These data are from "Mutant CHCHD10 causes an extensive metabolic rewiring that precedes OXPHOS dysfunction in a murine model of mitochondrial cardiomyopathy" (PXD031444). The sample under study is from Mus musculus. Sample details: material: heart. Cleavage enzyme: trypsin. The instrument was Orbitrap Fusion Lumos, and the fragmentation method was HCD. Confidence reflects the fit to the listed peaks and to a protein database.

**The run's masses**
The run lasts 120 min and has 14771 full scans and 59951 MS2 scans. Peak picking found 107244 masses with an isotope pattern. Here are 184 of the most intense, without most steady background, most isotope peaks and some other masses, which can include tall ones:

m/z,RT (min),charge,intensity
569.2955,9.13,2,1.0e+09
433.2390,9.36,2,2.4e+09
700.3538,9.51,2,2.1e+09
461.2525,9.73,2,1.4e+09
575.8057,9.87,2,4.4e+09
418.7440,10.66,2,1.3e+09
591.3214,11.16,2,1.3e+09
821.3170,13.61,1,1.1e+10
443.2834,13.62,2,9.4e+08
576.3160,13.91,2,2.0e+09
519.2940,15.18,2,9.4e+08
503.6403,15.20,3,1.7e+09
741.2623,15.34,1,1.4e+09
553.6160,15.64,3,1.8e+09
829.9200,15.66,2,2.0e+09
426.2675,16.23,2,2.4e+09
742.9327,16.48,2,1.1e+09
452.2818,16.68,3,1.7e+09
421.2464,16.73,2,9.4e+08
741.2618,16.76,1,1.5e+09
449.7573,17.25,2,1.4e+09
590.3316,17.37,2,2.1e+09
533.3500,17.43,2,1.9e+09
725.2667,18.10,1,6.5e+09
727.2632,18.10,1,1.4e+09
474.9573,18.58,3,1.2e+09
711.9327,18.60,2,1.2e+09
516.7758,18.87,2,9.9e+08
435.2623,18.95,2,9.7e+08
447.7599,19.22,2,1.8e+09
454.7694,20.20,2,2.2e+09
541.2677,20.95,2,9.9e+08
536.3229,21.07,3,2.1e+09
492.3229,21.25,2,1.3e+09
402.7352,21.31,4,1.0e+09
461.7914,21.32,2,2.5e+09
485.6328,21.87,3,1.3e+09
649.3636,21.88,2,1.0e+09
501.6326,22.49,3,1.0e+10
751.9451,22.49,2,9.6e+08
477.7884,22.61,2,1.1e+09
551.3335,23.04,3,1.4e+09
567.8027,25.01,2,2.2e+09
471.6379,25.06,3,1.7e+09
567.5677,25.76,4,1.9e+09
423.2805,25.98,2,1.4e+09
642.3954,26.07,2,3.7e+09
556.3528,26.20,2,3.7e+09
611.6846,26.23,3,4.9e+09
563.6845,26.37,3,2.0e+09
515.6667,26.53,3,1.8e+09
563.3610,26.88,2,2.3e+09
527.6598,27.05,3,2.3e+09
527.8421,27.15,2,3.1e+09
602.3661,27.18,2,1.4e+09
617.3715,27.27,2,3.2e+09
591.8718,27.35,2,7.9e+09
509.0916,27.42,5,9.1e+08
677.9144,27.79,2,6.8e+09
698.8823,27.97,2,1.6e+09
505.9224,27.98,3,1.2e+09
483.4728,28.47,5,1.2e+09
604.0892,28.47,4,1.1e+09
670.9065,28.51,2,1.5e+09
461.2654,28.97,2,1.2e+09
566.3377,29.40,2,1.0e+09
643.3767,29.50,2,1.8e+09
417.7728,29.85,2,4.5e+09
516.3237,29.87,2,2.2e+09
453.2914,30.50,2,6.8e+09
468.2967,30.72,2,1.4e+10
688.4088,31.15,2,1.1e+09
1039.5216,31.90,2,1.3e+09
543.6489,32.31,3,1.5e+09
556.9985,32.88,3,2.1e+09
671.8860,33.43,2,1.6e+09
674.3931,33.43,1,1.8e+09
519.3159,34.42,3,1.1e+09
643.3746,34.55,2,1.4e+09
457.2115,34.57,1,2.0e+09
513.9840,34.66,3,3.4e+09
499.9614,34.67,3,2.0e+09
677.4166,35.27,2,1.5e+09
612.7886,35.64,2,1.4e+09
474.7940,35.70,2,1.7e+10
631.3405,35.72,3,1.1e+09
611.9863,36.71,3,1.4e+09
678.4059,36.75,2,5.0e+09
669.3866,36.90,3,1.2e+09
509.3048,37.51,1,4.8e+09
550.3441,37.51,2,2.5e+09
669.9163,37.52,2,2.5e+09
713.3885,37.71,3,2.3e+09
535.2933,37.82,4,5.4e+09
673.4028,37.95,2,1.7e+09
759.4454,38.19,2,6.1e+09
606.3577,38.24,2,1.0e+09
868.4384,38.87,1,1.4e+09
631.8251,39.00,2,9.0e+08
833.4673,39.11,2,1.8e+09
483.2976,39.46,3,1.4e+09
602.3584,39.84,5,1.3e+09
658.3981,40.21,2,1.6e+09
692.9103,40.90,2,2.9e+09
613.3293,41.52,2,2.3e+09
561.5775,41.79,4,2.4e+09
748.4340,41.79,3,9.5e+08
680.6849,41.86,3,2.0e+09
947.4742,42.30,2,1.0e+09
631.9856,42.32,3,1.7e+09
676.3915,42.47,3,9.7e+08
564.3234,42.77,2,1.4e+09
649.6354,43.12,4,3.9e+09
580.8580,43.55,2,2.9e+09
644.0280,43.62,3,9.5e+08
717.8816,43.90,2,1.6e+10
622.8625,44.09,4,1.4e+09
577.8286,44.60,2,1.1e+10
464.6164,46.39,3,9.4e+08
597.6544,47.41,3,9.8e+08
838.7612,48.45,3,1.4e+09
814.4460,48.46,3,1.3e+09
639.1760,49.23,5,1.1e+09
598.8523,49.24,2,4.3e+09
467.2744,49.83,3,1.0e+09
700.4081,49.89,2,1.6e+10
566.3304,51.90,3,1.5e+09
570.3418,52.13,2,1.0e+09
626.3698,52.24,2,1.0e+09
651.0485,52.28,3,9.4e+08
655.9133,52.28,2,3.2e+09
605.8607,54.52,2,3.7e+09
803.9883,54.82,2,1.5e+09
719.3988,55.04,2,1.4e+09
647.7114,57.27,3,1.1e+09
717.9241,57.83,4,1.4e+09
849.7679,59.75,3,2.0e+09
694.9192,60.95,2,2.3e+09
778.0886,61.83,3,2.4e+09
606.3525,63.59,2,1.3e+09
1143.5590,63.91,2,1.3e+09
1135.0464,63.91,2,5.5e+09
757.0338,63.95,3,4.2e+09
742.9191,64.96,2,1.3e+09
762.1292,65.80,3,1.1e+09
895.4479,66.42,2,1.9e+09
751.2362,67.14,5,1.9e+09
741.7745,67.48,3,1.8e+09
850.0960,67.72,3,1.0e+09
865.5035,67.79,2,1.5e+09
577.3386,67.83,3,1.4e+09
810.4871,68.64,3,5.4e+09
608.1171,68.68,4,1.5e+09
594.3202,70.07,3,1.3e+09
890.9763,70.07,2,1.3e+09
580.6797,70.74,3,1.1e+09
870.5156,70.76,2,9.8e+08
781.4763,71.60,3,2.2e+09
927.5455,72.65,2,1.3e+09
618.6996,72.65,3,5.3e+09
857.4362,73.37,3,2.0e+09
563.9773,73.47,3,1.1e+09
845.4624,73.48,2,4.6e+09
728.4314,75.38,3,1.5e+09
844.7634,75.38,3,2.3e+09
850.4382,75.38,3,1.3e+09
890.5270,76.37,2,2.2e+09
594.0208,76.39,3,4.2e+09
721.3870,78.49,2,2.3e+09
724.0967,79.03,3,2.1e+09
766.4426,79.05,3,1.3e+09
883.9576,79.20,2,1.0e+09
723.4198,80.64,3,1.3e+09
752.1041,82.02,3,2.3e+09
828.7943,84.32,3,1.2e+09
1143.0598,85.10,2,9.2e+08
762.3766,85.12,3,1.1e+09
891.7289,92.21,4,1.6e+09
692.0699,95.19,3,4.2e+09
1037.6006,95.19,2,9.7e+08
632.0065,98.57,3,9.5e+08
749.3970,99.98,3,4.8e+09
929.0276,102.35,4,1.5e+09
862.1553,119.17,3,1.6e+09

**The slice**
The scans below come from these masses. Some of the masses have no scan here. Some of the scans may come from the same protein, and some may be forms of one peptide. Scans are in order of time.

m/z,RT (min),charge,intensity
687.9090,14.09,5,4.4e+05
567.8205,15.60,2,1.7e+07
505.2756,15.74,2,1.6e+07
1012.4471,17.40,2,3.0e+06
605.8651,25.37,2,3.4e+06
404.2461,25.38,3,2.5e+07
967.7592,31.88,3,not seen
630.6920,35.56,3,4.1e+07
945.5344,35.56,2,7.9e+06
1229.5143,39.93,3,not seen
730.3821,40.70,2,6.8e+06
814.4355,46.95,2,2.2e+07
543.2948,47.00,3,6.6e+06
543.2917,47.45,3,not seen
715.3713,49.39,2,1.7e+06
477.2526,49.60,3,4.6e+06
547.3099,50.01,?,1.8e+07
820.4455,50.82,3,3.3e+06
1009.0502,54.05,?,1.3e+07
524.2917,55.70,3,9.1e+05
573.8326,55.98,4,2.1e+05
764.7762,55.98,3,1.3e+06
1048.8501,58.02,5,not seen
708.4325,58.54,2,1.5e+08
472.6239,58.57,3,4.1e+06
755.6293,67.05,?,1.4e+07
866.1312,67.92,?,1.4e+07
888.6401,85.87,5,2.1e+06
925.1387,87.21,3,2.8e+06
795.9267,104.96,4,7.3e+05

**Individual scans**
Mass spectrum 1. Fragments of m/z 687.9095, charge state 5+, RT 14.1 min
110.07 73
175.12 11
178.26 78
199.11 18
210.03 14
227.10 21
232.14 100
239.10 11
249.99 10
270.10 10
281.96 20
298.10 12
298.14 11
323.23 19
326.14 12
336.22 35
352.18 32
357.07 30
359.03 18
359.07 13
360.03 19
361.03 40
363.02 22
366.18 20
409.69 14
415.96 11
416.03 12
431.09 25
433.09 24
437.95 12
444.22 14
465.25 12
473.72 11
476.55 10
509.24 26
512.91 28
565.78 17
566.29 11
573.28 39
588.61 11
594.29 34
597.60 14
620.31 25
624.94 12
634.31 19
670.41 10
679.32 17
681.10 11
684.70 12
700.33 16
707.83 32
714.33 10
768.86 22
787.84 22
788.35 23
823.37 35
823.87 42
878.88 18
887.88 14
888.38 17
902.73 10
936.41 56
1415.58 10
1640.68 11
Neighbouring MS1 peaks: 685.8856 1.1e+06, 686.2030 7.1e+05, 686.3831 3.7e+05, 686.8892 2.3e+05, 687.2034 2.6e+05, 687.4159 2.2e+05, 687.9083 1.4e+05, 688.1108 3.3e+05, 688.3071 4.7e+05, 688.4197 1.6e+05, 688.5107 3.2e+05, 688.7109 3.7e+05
Peptide matches:
- (tmtpro)-C(cam)EHSQALHC(cam)HPEAC(cam)GPDATC(cam)VNRPDGR - 0.99
From: Basement membrane-specific heparan sulfate proteoglycan core protein (Hspg2, E9PZ16)
Ion assignments:
ion	m/z
y1+	175.12
y2+	232.14
y4+	444.22
y10++	573.28
y12++	679.32
y13++	707.83
y14++	787.84
y15++	823.37
y16++	887.88
y17++	936.41
b1+	465.25
b2+	594.29
b3++	366.18
b4++	409.69
b5++	473.72
b6++	509.24
b7++	565.78
b8++	634.31
b9++	714.33
b9+++	476.55
b12+++	597.60
y16-H2O++	878.88
a2+	566.29
int PE-CO	199.11
int PE	227.10
int HC(cam)-CO	270.10
int HC(cam)	298.10
int PEA	298.14
imm. H	110.07
y14++ isotope	788.35
y15++ isotope	823.87
y16++ isotope	888.38

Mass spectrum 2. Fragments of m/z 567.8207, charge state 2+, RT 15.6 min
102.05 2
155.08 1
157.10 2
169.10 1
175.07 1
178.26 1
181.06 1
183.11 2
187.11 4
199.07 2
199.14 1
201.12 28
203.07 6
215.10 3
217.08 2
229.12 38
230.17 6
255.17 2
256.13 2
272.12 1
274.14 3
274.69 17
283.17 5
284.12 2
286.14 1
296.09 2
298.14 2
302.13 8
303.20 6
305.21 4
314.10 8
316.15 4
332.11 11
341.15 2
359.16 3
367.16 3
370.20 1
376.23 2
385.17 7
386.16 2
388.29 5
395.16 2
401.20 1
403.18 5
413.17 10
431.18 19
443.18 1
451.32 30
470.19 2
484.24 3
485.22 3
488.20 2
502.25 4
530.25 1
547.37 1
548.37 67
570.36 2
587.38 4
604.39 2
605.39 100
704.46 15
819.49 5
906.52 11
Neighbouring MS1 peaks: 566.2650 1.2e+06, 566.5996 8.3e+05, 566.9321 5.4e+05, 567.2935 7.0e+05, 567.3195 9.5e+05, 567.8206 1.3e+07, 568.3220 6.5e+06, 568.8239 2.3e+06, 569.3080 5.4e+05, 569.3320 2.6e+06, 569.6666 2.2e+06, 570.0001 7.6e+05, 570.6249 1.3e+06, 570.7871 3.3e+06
Peptide matches:
- VESDVGPK(tmtpro) - 0.99
From: Basement membrane-specific heparan sulfate proteoglycan core protein (Hspg2, E9PZ16)
Ion assignments:
ion	m/z
y1+	451.32
y2+	548.37
y3+	605.39
y4+	704.46
y5+	819.49
y6+	906.52
b2+	229.12
b3+	316.15
b4+	431.18
b5+	530.25
y3-H2O+	587.38
b3-H2O+	298.14
b4-H2O+	413.17
a2+	201.12
a4+	403.18
a5+	502.25
int GP	155.08
int VG	157.10
int SD-CO	175.07
int DV-CO	187.11
int ES-H2O	199.07
int SD	203.07
int DV	215.10
int ES	217.08
int DVG	272.12
int SDV-H2O	284.12
int SDV	302.13
int ESD-H2O	314.10
int ESD	332.11
int SDVG	359.16
imm. E	102.05
cleaved tag	305.21

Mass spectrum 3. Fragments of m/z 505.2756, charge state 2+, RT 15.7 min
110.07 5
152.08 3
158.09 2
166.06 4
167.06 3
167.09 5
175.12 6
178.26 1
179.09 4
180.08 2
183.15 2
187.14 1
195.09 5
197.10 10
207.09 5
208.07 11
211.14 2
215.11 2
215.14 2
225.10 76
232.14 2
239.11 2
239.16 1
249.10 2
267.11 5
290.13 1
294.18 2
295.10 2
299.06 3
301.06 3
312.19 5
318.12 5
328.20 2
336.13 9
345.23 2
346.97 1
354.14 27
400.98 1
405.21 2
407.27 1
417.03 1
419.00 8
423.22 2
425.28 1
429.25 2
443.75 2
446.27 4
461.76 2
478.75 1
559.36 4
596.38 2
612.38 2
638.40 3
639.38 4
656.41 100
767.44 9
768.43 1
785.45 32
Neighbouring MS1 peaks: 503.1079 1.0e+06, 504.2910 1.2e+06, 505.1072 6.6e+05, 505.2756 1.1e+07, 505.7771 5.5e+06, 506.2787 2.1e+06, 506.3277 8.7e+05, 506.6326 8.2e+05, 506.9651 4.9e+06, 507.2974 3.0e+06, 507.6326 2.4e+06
Peptide matches:
- SHEPLTLGR - 0.99
From: Basement membrane-specific heparan sulfate proteoglycan core protein (Hspg2, E9PZ16)
Ion assignments:
ion	m/z
y1+	175.12
y2+	232.14
y3+	345.23
y4+	446.27
y5+	559.36
y6+	656.41
y7+	785.45
y8++	461.76
b2+	225.10
b3+	354.14
y1-NH3+	158.09
y2-NH3+	215.11
y3-NH3+	328.20
y4-NH3+	429.25
y6-H2O+	638.40
y6-NH3+	639.38
y7-H2O+	767.44
y7-NH3+	768.43
b2-H2O+	207.09
b3-H2O+	336.13
a2+	197.10
int PL-CO	183.15
int LT-CO	187.14
int PL	211.14
int LT	215.14
int HE-CO	239.11
int HE-H2O	249.10
int HE	267.11
int PLT-H2O	294.18
int PLT	312.19
int PLTL	425.28
imm. H	110.07

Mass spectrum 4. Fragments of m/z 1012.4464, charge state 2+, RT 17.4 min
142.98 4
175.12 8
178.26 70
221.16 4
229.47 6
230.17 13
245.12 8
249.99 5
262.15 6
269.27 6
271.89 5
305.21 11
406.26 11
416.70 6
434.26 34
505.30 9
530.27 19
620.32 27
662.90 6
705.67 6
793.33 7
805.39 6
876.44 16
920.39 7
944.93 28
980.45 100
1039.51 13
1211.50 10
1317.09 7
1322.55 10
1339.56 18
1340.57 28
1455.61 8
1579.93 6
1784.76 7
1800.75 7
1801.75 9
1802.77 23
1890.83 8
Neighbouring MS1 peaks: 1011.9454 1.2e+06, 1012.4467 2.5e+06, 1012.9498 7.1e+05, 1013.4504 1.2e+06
Peptide matches:
- (tmtpro)-EADQGAYTC(cam)EAM(ox)NSR via the M+1 peak - 0.98
From: Basement membrane-specific heparan sulfate proteoglycan core protein (Hspg2, E9PZ16)
Ion assignments:
ion	m/z
y1+	175.12
y2+	262.15
b1+	434.26
b2+	505.30
b3+	620.32
b6+	876.44
b7+	1039.51
y2-NH3+	245.12
y5-CH4SO+	530.27
y8-CH4SO+	920.39
y11-CH4SO+	1211.50
y12-CH4SO+	1339.56
a1+	406.26
cleaved tag	305.21
y12-CH4SO+ isotope	1340.57

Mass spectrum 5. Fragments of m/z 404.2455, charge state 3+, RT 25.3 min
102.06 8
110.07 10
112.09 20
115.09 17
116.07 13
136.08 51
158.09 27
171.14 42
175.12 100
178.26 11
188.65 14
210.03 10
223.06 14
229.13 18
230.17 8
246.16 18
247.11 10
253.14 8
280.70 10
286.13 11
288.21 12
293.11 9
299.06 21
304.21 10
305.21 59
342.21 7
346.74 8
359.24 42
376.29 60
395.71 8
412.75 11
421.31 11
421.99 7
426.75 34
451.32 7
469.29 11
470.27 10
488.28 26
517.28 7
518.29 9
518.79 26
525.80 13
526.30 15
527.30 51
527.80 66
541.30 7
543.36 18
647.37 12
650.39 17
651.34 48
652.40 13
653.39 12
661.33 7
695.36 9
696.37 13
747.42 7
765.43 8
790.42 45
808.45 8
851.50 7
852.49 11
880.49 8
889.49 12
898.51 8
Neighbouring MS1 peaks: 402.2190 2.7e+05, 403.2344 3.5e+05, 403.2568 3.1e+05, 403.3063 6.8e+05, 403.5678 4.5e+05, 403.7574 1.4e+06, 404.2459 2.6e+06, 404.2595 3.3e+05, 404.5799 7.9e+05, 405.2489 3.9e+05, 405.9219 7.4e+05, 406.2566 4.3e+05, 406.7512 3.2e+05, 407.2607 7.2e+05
Peptide matches:
- (tmtpro)-VRYELAR - 0.99
From: Basement membrane-specific heparan sulfate proteoglycan core protein (Hspg2, E9PZ16)
Ion assignments:
ion	m/z
y1+	175.12
y2+	246.16
y3+	359.24
y4+	488.28
y5+	651.34
b2++	280.70
b4+	852.49
b4++	426.75
y1-NH3+	158.09
y2-NH3+	229.13
y3-NH3+	342.21
y4-H2O+	470.27
y6-NH3+	790.42
y6-NH3++	395.71
b2-NH3+	543.36
a1+	376.29
int YE	293.11
imm. E	102.06
imm. R-NH3	112.09
imm. Y	136.08
cleaved tag	305.21

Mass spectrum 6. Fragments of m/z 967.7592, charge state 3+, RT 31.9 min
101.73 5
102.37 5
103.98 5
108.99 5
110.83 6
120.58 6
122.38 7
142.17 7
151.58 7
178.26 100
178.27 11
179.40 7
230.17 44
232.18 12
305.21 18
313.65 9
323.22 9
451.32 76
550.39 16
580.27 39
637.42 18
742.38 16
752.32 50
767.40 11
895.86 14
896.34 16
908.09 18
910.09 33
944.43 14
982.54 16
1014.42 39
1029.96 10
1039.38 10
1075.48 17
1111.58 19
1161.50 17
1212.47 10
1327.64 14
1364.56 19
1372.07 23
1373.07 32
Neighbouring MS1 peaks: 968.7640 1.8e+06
Peptide matches:
- (tmtpro)-C(cam)DGDFDC(cam)EDRTDEANC(cam)SVK(tmtpro) - 0.99
From: Basement membrane-specific heparan sulfate proteoglycan core protein (Hspg2, E9PZ16)
Ion assignments:
ion	m/z
y1+	451.32
y2+	550.39
y3+	637.42
y6+	982.54
y7+	1111.58
y9+	1327.64
y10++	742.38
y13++	944.43
y15++	1075.48
y17++	1161.50
b2+	580.27
b4+	752.32
b6+	1014.42
b12++	895.86
cleaved tag	305.21

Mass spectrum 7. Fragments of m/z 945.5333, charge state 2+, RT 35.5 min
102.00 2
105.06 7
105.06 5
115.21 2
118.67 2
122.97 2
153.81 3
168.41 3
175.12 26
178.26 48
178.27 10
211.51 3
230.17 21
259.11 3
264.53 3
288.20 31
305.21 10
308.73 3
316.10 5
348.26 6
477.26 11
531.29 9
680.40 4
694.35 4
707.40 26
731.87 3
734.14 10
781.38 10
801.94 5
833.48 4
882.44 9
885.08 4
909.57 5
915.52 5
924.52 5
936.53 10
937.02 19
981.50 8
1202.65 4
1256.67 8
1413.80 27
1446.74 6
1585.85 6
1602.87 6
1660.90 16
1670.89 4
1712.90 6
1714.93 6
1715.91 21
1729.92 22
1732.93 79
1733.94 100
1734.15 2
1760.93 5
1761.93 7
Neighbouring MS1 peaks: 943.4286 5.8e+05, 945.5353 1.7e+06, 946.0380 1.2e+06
Peptide matches:
- (tmtpro)-GDK(tmtpro)VTSYGGELR - 0.99
From: Basement membrane-specific heparan sulfate proteoglycan core protein (Hspg2, E9PZ16)
Ion assignments:
ion	m/z
y1+	175.12
y2+	288.20
y5+	531.29
y6+	694.35
y7+	781.38
y8+	882.44
y9+	981.50
y10+	1413.80
y10++	707.40
b2+	477.26
b3+	909.57
b7++	680.40
b10+	1602.87
b10++	801.94
b10-NH3+	1585.85
precursor-H2O++	936.53
precursor-NH3++	937.02
cleaved tag	305.21

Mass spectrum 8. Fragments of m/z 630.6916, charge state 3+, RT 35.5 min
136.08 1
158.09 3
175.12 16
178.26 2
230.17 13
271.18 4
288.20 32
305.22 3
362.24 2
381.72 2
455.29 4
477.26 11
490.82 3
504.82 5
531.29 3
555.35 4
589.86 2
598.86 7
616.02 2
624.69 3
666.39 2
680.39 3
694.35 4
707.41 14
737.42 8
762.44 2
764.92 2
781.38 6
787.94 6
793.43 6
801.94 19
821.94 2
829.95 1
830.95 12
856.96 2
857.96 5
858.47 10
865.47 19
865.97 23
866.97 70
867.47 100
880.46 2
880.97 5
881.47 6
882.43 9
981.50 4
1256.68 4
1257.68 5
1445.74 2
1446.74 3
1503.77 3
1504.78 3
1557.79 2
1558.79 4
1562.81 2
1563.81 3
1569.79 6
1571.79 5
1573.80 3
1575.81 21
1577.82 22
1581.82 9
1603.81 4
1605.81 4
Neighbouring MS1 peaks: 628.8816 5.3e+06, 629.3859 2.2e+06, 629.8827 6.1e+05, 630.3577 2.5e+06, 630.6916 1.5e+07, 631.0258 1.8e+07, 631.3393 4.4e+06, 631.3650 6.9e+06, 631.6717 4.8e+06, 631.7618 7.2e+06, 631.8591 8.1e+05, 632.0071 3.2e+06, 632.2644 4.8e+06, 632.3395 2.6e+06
Same neutral mass as scan 7, in a different charge state and at about the same time. Shared peaks include that scan's y1+, y2+, y5+, y6+, y7+, y8+, y9+ and y10++.
Peptide matches:
- (tmtpro)-GDK(tmtpro)VTSYGGELR - 0.99
From: Basement membrane-specific heparan sulfate proteoglycan core protein (Hspg2, E9PZ16)
Ion assignments:
ion	m/z
y1+	175.12
y2+	288.20
y5+	531.29
y6+	694.35
y7+	781.38
y8+	882.43
y9+	981.50
y10++	707.41
y11++	764.92
b1+	362.24
b2+	477.26
b3++	455.29
b4++	504.82
b5++	555.35
b6++	598.86
b7++	680.39
b9++	737.42
b10++	801.94
y1-NH3+	158.09
y2-NH3+	271.18
b6-H2O++	589.86
precursor-H2O+++	624.69
imm. Y	136.08
cleaved tag	305.22

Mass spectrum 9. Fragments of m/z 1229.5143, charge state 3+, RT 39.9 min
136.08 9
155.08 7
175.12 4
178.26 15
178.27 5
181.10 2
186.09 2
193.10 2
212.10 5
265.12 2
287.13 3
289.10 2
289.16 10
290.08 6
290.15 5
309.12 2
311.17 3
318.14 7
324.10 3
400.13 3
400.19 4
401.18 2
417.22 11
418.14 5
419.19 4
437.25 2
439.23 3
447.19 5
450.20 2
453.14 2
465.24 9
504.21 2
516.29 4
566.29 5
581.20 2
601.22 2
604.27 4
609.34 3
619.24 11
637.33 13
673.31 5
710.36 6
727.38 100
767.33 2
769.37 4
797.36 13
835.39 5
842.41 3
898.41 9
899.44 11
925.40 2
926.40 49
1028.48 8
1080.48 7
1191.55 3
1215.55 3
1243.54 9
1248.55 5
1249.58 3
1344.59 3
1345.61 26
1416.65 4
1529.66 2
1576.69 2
Peptide matches:
- (tmtpro)-C(cam)TAC(cam)EPGYTGQYC(cam)EQC(cam)APGYEGDPNVQGGR via the M+1 peak - 0.50
- (tmtpro)-C(cam)TAC(cam)EPGYTGQYC(cam)EQ(deam)C(cam)APGYEGDPNVQGGR - 0.45
- (tmtpro)-C(cam)TAC(cam)EPGYTGQ(deam)YC(cam)EQC(cam)APGYEGDPNVQGGR - 0.05
Either deamidation, or the instrument picked a heavier isotope.
From: Basement membrane-specific heparan sulfate proteoglycan core protein (Hspg2, E9PZ16)
Ion assignments for the leading candidate:
ion	m/z
y1+	175.12
y3+	289.16
y4+	417.22
y5+	516.29
y7+	727.38
y8+	842.41
y9+	899.44
y10+	1028.48
y11+	1191.55
y12+	1248.55
y13+	1345.61
y13++	673.31
y14+	1416.65
y15+	1576.69
b1+	465.24
b2+	566.29
b3+	637.33
b4+	797.36
b5+	926.40
b7+	1080.48
b8+	1243.54
b9+	1344.59
b11+	1529.66
y4-NH3+	400.19
y7-NH3+	710.36
a1+	437.25
a3+	609.34
a4+	769.37
a5+	898.41
a8+	1215.55
int PG	155.08
int GQ	186.09
int PN	212.10
int YT	265.12
int TGQ	287.13
int QC(cam)	289.10
int C(cam)E	290.08
int PNV	311.17
int PGY	318.14
int YC(cam)	324.10
int C(cam)EQ-H2O	400.13
int C(cam)EQ	418.14
int PGYT	419.19
int PNVQ	439.23
int EPGY	447.19
int YTGQ	450.20
int YC(cam)E	453.14
int PGYEG	504.21
int QYC(cam)E	581.20
int PGYTGQ	604.27
int PGYEGD	619.24
imm. Y	136.08

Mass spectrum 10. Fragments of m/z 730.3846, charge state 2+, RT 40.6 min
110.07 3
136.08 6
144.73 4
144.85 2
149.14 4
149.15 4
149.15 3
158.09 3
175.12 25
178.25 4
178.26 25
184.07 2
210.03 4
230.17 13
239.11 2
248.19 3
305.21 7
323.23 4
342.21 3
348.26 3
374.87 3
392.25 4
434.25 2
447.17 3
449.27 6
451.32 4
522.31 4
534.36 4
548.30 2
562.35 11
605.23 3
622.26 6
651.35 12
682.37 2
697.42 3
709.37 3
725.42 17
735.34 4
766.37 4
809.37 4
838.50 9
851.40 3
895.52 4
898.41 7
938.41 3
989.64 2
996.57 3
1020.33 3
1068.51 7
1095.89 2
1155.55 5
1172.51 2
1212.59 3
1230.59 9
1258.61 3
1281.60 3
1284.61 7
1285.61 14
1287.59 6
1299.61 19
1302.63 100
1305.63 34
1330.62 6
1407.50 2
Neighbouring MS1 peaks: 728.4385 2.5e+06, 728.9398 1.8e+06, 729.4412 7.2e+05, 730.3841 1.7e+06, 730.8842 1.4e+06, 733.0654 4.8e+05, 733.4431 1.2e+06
Peptide matches:
- (tmtpro)-SGLYLGTC(cam)ER - 0.99
From: Basement membrane-specific heparan sulfate proteoglycan core protein (Hspg2, E9PZ16)
Ion assignments:
ion	m/z
y1+	175.12
y5+	622.26
y6+	735.34
y7+	898.41
y9+	1068.51
b1+	392.25
b2+	449.27
b3+	562.35
b4+	725.42
b5+	838.50
b6+	895.52
b7+	996.57
y1-NH3+	158.09
y3-NH3+	447.17
y5-NH3+	605.23
a3+	534.36
a4+	697.42
imm. Y	136.08
cleaved tag	305.21

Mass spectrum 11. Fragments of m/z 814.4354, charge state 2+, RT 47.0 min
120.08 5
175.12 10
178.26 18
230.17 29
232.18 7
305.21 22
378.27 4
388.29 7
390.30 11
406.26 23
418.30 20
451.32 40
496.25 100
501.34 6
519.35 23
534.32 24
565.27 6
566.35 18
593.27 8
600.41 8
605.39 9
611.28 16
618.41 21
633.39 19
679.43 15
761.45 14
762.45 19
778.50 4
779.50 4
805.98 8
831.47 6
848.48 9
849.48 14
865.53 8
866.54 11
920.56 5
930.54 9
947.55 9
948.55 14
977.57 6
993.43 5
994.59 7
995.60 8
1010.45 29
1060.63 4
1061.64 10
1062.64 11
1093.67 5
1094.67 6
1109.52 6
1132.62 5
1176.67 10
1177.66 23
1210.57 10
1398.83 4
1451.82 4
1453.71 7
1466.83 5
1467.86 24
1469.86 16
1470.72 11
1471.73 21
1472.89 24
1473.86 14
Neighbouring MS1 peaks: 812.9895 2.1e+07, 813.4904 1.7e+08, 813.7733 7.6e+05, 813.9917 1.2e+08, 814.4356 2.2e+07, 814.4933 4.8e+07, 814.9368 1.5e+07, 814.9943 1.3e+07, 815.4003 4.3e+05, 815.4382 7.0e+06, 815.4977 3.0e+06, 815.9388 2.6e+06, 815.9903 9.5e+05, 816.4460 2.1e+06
Peptide matches:
- (tmtpro)-LTVPSSQN(deam)SSFR - 0.98
From: Basement membrane-specific heparan sulfate proteoglycan core protein (Hspg2, E9PZ16)
Ion assignments:
ion	m/z
y1+	175.12
y4+	496.25
y5+	611.28
y9+	1010.45
y10+	1109.52
y11+	1210.57
b1+	418.30
b2+	519.35
b3+	618.41
b8+	1132.62
y5-H2O+	593.27
y9-NH3+	993.43
b2-H2O+	501.34
b3-H2O+	600.41
a1+	390.30
imm. F	120.08
cleaved tag	305.21

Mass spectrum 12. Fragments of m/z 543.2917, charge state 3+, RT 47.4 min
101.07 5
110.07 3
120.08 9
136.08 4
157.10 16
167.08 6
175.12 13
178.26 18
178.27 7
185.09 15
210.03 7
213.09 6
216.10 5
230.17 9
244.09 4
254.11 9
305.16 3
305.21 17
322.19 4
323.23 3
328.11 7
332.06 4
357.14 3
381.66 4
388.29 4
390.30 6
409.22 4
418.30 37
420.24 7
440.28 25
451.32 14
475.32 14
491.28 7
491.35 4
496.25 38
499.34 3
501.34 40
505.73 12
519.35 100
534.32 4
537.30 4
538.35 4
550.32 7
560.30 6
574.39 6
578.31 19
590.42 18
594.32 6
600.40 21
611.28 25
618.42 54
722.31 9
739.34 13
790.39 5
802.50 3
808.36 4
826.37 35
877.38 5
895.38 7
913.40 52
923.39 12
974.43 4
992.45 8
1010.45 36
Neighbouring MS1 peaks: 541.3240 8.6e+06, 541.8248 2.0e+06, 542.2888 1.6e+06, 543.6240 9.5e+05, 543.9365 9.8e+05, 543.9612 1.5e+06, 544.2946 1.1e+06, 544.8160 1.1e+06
Same neutral mass as scan 11, in a different charge state and at about the same time. Shared peaks include that scan's b1+, b2+, b3+, y1+, y4+, y5+ and y9+.
Peptide matches:
- (tmtpro)-LTVPSSQN(deam)SSFR - 0.99
From: Basement membrane-specific heparan sulfate proteoglycan core protein (Hspg2, E9PZ16)
Ion assignments:
ion	m/z
y1+	175.12
y2+	322.19
y3+	409.22
y4+	496.25
y5+	611.28
y6+	739.34
y7+	826.37
y8+	913.40
y9+	1010.45
y9++	505.73
b1+	418.30
b2+	519.35
b3+	618.42
b5+	802.50
y2-NH3+	305.16
y6-NH3+	722.31
y7-H2O+	808.36
y8-H2O+	895.38
y9-H2O+	992.45
b2-H2O+	501.34
b3-H2O+	600.40
a1+	390.30
a2+	491.35
a3+	590.42
int PS-CO	157.10
int PS-H2O	167.08
int PS	185.09
int SQ	216.10
int QN(deam)	244.09
imm. Q	101.07
imm. F	120.08
cleaved tag	305.21

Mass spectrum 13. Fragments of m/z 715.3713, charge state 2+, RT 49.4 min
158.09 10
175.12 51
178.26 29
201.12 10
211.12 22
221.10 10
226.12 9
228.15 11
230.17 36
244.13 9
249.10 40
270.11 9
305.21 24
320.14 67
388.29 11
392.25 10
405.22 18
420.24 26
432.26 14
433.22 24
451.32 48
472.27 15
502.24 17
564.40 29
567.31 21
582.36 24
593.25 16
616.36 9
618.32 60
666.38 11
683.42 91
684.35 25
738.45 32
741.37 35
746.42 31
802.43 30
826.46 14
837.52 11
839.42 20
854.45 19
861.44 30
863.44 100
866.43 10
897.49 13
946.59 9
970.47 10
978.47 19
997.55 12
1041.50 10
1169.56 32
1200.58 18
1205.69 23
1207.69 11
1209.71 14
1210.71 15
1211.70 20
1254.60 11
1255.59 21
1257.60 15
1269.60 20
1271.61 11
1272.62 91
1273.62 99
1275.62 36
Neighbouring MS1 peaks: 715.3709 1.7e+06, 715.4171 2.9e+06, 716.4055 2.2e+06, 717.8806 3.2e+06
Peptide matches:
- (tmtpro)-FDAGSGMATIR - 0.90
From: Basement membrane-specific heparan sulfate proteoglycan core protein (Hspg2, E9PZ16)
Ion assignments:
ion	m/z
y1+	175.12
y9+	863.44
y10+	978.47
b2+	567.31
b6+	839.42
b7+	970.47
b8+	1041.50
y1-NH3+	158.09
cleaved tag	305.21

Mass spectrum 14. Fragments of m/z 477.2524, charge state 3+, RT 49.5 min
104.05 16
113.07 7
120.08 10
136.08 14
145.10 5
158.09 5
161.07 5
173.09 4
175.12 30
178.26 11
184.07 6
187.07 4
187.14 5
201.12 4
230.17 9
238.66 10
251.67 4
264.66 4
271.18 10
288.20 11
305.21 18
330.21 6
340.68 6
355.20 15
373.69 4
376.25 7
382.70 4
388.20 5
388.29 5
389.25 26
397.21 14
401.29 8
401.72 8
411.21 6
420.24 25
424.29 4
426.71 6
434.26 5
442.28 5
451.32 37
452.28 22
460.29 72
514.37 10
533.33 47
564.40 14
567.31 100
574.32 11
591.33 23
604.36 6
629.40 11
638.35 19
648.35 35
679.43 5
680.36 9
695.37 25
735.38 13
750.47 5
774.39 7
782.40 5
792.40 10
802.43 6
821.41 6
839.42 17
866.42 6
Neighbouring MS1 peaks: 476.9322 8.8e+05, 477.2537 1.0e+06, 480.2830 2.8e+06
The same neutral mass as scan 13, in a different charge state and at about the same time. Recurring here: that scan's b2+, b6+ and y1+.
Peptide matches:
- (tmtpro)-FDAGSGMATIR - 0.99
From: Basement membrane-specific heparan sulfate proteoglycan core protein (Hspg2, E9PZ16)
Ion assignments:
ion	m/z
y1+	175.12
y2+	288.20
y3+	389.25
y4+	460.29
y5+	591.33
y6+	648.35
y7+	735.38
y8+	792.40
b1+	452.28
b2+	567.31
b3+	638.35
b4+	695.37
b5+	782.40
b6+	839.42
y1-NH3+	158.09
y2-NH3+	271.18
y4-H2O+	442.28
y8-H2O+	774.39
b6-H2O+	821.41
a1+	424.29
int AT-CO	145.10
int AT	173.09
int DA	187.07
imm. M	104.05
imm. F	120.08
cleaved tag	305.21

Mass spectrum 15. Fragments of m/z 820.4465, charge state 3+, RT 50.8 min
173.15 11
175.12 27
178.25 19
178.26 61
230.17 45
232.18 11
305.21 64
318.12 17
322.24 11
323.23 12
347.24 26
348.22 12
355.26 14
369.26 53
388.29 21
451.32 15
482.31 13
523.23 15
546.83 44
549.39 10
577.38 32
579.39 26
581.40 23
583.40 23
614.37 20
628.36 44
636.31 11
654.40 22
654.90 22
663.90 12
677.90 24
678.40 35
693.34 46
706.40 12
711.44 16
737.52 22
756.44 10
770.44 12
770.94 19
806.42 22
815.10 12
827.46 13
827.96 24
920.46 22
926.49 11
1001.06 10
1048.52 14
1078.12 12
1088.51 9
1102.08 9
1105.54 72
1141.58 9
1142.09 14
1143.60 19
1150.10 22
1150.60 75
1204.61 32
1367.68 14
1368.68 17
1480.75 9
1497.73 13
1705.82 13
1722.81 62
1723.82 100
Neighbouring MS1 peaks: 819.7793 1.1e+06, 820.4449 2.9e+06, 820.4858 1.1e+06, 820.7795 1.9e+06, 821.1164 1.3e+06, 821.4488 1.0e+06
Peptide matches:
- (tmtpro)-K(tmtpro)PEEYVGQNIGLSTC(cam)R - 0.99
From: NmrA-like family domain-containing protein 1 (Nmral1, Q8K2T1)
Ion assignments:
ion	m/z
y1+	175.12
y4+	523.23
y5+	636.31
y6+	693.34
y7+	806.42
y8+	920.46
y9+	1048.52
y10+	1105.54
y11+	1204.61
y12+	1367.68
y15+	1722.81
b1+	737.52
b1++	369.26
b3++	482.31
b4++	546.83
b5++	628.36
b6++	677.90
b7++	706.40
b8++	770.44
b9++	827.46
y2-NH3+	318.12
y10-NH3+	1088.51
cleaved tag	305.21
b6++ isotope	678.40
b8++ isotope	770.94
b9++ isotope	827.96
y12+ isotope	1368.68
y15+ isotope	1723.82

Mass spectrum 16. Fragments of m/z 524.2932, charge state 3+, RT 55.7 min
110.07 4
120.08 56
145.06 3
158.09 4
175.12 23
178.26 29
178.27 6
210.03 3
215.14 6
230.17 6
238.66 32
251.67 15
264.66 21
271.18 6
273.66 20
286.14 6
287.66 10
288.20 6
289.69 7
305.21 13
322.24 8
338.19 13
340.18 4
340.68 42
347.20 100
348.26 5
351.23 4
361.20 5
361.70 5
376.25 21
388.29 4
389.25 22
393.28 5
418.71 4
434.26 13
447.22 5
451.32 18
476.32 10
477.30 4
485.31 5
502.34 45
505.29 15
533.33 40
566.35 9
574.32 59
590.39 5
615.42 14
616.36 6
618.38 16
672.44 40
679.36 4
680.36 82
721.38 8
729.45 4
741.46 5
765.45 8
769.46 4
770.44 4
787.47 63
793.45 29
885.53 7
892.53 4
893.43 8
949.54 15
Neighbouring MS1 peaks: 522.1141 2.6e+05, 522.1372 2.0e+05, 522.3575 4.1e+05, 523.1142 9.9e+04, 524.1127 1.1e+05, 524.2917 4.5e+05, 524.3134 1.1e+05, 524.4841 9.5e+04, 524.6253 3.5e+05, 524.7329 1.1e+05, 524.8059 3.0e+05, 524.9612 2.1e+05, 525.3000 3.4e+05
Peptide matches:
- (tmtpro)-AM(ox)DFNGILTIR - 0.99
From: Basement membrane-specific heparan sulfate proteoglycan core protein (Hspg2, E9PZ16)
Ion assignments:
ion	m/z
y1+	175.12
y2+	288.20
y3+	389.25
y4+	502.34
y4++	251.67
y5+	615.42
y6+	672.44
b1+	376.25
y1-NH3+	158.09
y2-NH3+	271.18
y4-NH3+	485.31
y7-NH3+	769.46
b3-CH4SO+	574.32
b4-CH4SO+	721.38
a1+	348.26
imm. F	120.08
cleaved tag	305.21

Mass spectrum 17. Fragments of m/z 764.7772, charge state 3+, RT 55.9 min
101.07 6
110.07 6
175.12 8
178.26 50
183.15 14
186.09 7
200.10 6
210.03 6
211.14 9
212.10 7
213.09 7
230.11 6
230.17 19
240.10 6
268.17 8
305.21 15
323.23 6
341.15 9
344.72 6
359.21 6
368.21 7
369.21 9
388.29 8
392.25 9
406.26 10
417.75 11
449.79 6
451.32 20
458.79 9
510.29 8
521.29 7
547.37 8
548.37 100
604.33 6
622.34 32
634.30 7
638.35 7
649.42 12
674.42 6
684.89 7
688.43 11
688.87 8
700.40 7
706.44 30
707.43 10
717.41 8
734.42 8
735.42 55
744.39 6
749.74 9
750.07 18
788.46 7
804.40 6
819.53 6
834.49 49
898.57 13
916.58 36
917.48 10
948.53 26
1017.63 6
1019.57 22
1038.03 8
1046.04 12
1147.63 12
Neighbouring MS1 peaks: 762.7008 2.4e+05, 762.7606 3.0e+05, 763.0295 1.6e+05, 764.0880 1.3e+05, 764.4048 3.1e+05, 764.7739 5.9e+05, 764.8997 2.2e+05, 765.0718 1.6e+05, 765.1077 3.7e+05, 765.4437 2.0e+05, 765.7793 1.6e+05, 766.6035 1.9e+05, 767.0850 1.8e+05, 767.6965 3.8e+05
Peptide matches:
- (tmtpro)-SETLVNAQQTPLGTPK(tmtpro) - 0.99
From: Paralemmin-1 (Palm, Q9Z0P4)
Ion assignments:
ion	m/z
y1+	451.32
y2+	548.37
y3+	649.42
y4+	706.44
y5+	819.53
y6+	916.58
y6++	458.79
y7+	1017.63
b1+	392.25
b2+	521.29
b3+	622.34
b4+	735.42
b5+	834.49
b6+	948.53
b7+	1019.57
b8+	1147.63
y4-H2O+	688.43
y4-H2O++	344.72
y6-H2O+	898.57
y6-H2O++	449.79
b3-H2O+	604.33
b4-H2O+	717.41
a4+	707.43
int PL-CO	183.15
int NA	186.09
int AQ	200.10
int PL	211.14
int QT-H2O	212.10
int QT	230.11
int PLG	268.17
int TPLG	369.21
imm. Q	101.07
cleaved tag	305.21

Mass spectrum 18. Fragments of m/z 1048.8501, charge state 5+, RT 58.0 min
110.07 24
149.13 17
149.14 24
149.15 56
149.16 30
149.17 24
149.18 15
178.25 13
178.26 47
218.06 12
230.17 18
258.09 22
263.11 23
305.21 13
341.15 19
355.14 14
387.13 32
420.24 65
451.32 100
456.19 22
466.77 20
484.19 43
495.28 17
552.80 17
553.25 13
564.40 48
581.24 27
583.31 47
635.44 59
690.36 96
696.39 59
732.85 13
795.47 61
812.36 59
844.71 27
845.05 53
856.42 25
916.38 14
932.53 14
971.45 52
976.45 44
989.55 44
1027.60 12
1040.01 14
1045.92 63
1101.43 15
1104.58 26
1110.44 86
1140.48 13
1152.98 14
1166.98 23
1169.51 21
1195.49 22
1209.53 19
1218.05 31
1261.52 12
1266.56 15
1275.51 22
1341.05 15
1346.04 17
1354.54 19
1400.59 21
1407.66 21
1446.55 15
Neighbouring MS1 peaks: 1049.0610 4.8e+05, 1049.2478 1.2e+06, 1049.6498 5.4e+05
Peptide matches:
- (tmtpro)-DYLC(cam)DGQEDC(cam)RDGSDELGC(cam)ASPPPC(cam)EPNEFAC(cam)EN(deam)GHC(cam)ALK(tmtpro) via the M+1 peak - 0.90
From: Basement membrane-specific heparan sulfate proteoglycan core protein (Hspg2, E9PZ16)
Ion assignments:
ion	m/z
y1+	451.32
y2+	564.40
y3+	635.44
y4+	795.47
y5+	932.53
y5++	466.77
y6+	989.55
y6++	495.28
y7+	1104.58
y7++	552.80
y10++	732.85
y14++	976.45
y17++	1169.51
y18++	1218.05
y18+++	812.36
y19++	1266.56
y19+++	844.71
b1+	420.24
b2+	583.31
b3+	696.39
b4+	856.42
b5+	971.45
b9+	1400.59
b12++	916.38
b15++	1045.92
b16++	1110.44
b17++	1166.98
b18++	1195.49
b19++	1275.51
b21++	1354.54
y18-NH3++	1209.53
b21-NH3++	1346.04
int GC(cam)	218.06
int PC(cam)	258.09
int EPN	341.15
int PPC(cam)	355.14
int PC(cam)E	387.13
int PPC(cam)E	484.19
int PPPC(cam)E	581.24
imm. H	110.07
cleaved tag	305.21
y19+++ isotope	845.05

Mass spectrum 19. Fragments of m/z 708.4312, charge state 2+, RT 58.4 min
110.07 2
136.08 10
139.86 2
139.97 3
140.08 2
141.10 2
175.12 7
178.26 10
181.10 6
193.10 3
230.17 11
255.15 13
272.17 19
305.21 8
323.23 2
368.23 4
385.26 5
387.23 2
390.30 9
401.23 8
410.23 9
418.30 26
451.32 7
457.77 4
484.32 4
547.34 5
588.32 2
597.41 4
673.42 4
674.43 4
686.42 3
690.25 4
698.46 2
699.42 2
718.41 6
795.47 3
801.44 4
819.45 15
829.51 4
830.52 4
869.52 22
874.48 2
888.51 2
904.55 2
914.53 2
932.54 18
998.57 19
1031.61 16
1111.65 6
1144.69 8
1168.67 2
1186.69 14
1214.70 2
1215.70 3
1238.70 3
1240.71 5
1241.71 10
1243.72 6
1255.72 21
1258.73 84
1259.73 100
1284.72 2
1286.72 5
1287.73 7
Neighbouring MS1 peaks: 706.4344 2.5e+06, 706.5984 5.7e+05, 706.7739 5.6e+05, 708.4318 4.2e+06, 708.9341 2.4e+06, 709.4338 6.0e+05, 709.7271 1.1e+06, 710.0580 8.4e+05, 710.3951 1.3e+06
Peptide matches:
- (tmtpro)-IEGNTLVIPR - 0.99
From: Basement membrane-specific heparan sulfate proteoglycan core protein (Hspg2, E9PZ16)
Ion assignments:
ion	m/z
y1+	175.12
y2+	272.17
y3+	385.26
y4+	484.32
y5+	597.41
y6+	698.46
y8+	869.52
y9+	998.57
b1+	418.30
b2+	547.34
b4+	718.41
b5+	819.45
b6+	932.54
b7+	1031.61
b8+	1144.69
y2-NH3+	255.15
y3-NH3+	368.23
y7-NH3+	795.47
b5-H2O+	801.44
b6-H2O+	914.53
a1+	390.30
a6+	904.55
precursor-H2O++	699.42
cleaved tag	305.21

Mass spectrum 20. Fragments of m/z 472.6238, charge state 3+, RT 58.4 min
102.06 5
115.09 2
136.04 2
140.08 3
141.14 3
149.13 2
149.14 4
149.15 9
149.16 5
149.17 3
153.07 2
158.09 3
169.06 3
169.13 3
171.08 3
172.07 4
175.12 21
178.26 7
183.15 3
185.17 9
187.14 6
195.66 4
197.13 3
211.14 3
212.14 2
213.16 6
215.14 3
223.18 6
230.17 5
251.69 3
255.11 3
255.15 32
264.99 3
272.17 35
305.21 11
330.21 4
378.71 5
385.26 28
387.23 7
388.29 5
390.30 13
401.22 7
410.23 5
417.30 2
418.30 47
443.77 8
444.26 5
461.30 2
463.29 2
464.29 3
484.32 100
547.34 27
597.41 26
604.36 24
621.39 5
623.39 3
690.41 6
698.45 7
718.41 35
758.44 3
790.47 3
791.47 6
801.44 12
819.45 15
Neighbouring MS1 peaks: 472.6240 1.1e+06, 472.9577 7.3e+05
Same neutral mass as scan 19, in a different charge state and at about the same time. The peaks in common include scan 19's b4+, b5+, y1+, y2+, y3+, y4+, y5+ and y6+.
Peptide matches:
- (tmtpro)-IEGNTLVIPR - 0.99
From: Basement membrane-specific heparan sulfate proteoglycan core protein (Hspg2, E9PZ16)
Ion assignments:
ion	m/z
y1+	175.12
y2+	272.17
y3+	385.26
y4+	484.32
y5+	597.41
y6+	698.45
b1+	418.30
b2+	547.34
b3+	604.36
b4+	718.41
b5+	819.45
y1-NH3+	158.09
y2-NH3+	255.15
b5-H2O+	801.44
a1+	390.30
a4+	690.41
int GN	172.07
int IP-CO	183.15
int LV-CO	185.17
int TL-CO	187.14
int TL-H2O	197.13
int IP	211.14
int LV	213.16
int TL	215.14
imm. E	102.06
cleaved tag	305.21

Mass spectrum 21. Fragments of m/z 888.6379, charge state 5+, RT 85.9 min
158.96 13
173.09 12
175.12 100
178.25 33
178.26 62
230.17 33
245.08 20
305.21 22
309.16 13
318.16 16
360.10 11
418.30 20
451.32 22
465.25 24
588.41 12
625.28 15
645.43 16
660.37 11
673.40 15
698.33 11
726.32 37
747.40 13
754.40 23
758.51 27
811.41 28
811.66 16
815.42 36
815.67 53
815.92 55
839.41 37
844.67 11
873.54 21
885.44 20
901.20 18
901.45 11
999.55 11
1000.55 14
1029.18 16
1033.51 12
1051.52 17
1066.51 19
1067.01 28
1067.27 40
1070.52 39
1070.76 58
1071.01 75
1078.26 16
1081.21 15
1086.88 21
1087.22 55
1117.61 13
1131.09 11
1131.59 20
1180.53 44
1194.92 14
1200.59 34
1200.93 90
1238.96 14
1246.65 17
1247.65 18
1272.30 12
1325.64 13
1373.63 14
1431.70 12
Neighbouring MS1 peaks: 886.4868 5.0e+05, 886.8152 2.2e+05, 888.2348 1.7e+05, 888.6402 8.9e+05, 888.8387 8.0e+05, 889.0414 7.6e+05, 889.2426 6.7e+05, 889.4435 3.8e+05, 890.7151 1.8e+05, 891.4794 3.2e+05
Peptide matches: unassigned

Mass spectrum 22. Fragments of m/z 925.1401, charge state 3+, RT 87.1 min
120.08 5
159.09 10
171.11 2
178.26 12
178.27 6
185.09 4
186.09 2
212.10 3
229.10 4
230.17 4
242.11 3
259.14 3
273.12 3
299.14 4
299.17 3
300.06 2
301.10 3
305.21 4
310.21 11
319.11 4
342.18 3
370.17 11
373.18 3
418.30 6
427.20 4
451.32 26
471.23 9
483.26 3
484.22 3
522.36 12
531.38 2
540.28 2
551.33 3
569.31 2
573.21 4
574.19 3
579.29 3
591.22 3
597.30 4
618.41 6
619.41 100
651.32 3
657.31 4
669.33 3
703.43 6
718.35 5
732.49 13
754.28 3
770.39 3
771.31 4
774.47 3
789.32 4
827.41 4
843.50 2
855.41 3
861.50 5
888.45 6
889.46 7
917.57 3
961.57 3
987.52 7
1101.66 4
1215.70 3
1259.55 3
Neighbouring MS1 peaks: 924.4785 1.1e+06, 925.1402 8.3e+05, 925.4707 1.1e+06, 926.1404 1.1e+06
Peptide matches:
- C(cam)SATGNPTPMLEWIGGPSGQLPAK(tmtpro) - 0.90
From: Basement membrane-specific heparan sulfate proteoglycan core protein (Hspg2, E9PZ16)
Ion assignments:
ion	m/z
y1+	451.32
y2+	522.36
y3+	619.41
y3++	310.21
y4+	732.49
y6+	917.57
y8+	1101.66
y8++	551.33
y10+	1215.70
b3+	319.11
b6+	591.22
b8+	789.32
b12+	1259.55
b3-H2O+	301.10
b6-H2O+	573.21
b6-NH3+	574.19
b8-H2O+	771.31
int IG	171.11
int PS	185.09
int GQ	186.09
int NP	212.10
int PM	229.10
int GPS	242.11
int TGN	273.12
int GGPS	299.14
int GQL	299.17
int TGNP	370.17
int PMLE	471.23
int PSGQL	483.26
int PTPML	540.28
int PMLEW	657.31
int PTPMLE	669.33
int PMLEWI	770.39
imm. W	159.09
cleaved tag	305.21

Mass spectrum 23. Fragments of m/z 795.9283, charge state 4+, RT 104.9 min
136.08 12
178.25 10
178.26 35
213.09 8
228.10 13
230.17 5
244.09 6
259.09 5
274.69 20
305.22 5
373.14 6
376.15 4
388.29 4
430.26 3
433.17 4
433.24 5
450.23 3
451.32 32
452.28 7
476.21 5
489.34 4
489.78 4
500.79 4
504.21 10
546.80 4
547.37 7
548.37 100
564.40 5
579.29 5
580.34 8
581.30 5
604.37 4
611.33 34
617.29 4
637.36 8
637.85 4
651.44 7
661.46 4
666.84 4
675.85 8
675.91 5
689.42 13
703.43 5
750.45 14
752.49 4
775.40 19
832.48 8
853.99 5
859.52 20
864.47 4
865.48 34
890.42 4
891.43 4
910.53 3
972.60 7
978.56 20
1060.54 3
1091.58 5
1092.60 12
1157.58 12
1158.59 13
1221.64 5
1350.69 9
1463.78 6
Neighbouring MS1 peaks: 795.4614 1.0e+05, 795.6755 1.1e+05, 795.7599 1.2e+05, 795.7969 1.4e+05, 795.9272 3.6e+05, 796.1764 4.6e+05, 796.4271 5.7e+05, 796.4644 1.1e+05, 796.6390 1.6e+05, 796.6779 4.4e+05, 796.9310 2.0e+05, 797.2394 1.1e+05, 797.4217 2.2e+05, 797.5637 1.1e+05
Peptide matches:
- (tmtpro)-FQGLDLNEELYLGGYPDYGAIPK(tmtpro) - 0.99
From: Basement membrane-specific heparan sulfate proteoglycan core protein (Hspg2, E9PZ16)
Ion assignments:
ion	m/z
y1+	451.32
y2+	548.37
y2++	274.69
y3+	661.46
b1+	452.28
b2+	580.34
b3+	637.36
b4+	750.45
b5+	865.48
b6+	978.56
b7+	1092.60
b8+	1221.64
b9+	1350.69
b10+	1463.78
int PD	213.09
int NE	244.09
int EE	259.09
int NEE	373.14
int YPD	376.15
int GYPD	433.17
int PDYGA	504.21
int PDYGAI	617.29
imm. Y	136.08
cleaved tag	305.22
Probable co-eluting peptide: (tmtpro)-AEVVEC(cam)VSLVELTSLK(tmtpro) (3+), giving y2+ 564.40, b3+ 604.37, y3+ 651.44, b4+ 703.43, y4+ 752.49, b5+ 832.48, b7+ 1091.58

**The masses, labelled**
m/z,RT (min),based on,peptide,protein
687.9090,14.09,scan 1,(tmtpro)-C(cam)EHSQALHC(cam)HPEAC(cam)GPDATC(cam)VNRPDGR,Hspg2
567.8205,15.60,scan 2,VESDVGPK(tmtpro),Hspg2
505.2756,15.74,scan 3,SHEPLTLGR,Hspg2
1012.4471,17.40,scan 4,(tmtpro)-EADQGAYTC(cam)EAM(ox)NSR via the M+1 peak,Hspg2
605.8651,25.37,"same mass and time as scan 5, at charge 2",(tmtpro)-VRYELAR,Hspg2
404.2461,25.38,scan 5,(tmtpro)-VRYELAR,Hspg2
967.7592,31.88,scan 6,(tmtpro)-C(cam)DGDFDC(cam)EDRTDEANC(cam)SVK(tmtpro),Hspg2
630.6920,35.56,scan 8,(tmtpro)-GDK(tmtpro)VTSYGGELR,Hspg2
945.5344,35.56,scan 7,(tmtpro)-GDK(tmtpro)VTSYGGELR,Hspg2
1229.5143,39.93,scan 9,(tmtpro)-C(cam)TAC(cam)EPGYTGQYC(cam)EQC(cam)APGYEGDPNVQGGR via the M+1 peak (uncertain),Hspg2
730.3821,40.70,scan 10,(tmtpro)-SGLYLGTC(cam)ER,Hspg2
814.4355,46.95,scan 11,(tmtpro)-LTVPSSQN(deam)SSFR,Hspg2
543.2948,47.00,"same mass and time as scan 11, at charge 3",(tmtpro)-LTVPSSQN(deam)SSFR,Hspg2
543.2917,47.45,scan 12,(tmtpro)-LTVPSSQN(deam)SSFR,Hspg2
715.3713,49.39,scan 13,(tmtpro)-FDAGSGMATIR,Hspg2
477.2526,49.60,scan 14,(tmtpro)-FDAGSGMATIR,Hspg2
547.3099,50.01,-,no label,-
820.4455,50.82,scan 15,(tmtpro)-K(tmtpro)PEEYVGQNIGLSTC(cam)R,Nmral1
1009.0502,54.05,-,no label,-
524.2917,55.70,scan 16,(tmtpro)-AM(ox)DFNGILTIR,Hspg2
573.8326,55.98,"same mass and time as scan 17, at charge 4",(tmtpro)-SETLVNAQQTPLGTPK(tmtpro),Palm
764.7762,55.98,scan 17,(tmtpro)-SETLVNAQQTPLGTPK(tmtpro),Palm
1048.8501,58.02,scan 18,(tmtpro)-DYLC(cam)DGQEDC(cam)RDGSDELGC(cam)ASPPPC(cam)EPNEFAC(cam)EN(deam)GHC(cam)ALK(tmtpro) via the M+1 peak,Hspg2
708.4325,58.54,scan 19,(tmtpro)-IEGNTLVIPR,Hspg2
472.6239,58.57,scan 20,(tmtpro)-IEGNTLVIPR,Hspg2
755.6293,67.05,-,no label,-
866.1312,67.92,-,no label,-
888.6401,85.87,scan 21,no label,-
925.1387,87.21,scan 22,C(cam)SATGNPTPMLEWIGGPSGQLPAK(tmtpro),Hspg2
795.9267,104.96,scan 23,(tmtpro)-FQGLDLNEELYLGGYPDYGAIPK(tmtpro),Hspg2

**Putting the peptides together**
- Scans 1, 2, 3, 4, 5, 6, 7, 8, 9, 10, 11, 12, 13, 14, 16, 18, 19, 20, 22 and 23: 16 peptides of Basement membrane-specific heparan sulfate proteoglycan core protein (Hspg2, E9PZ16). These scans cover residues 301-340, 344-362, 471-485, 618-624, 999-1010, 1149-1158, 1638-1667, 1817-1827, 1886-1909, 2118-2125, 3004-3015, 3254-3263, 3730-3740, 3780-3802, 3873-3899 and 3997-4005 of its 4383 residues.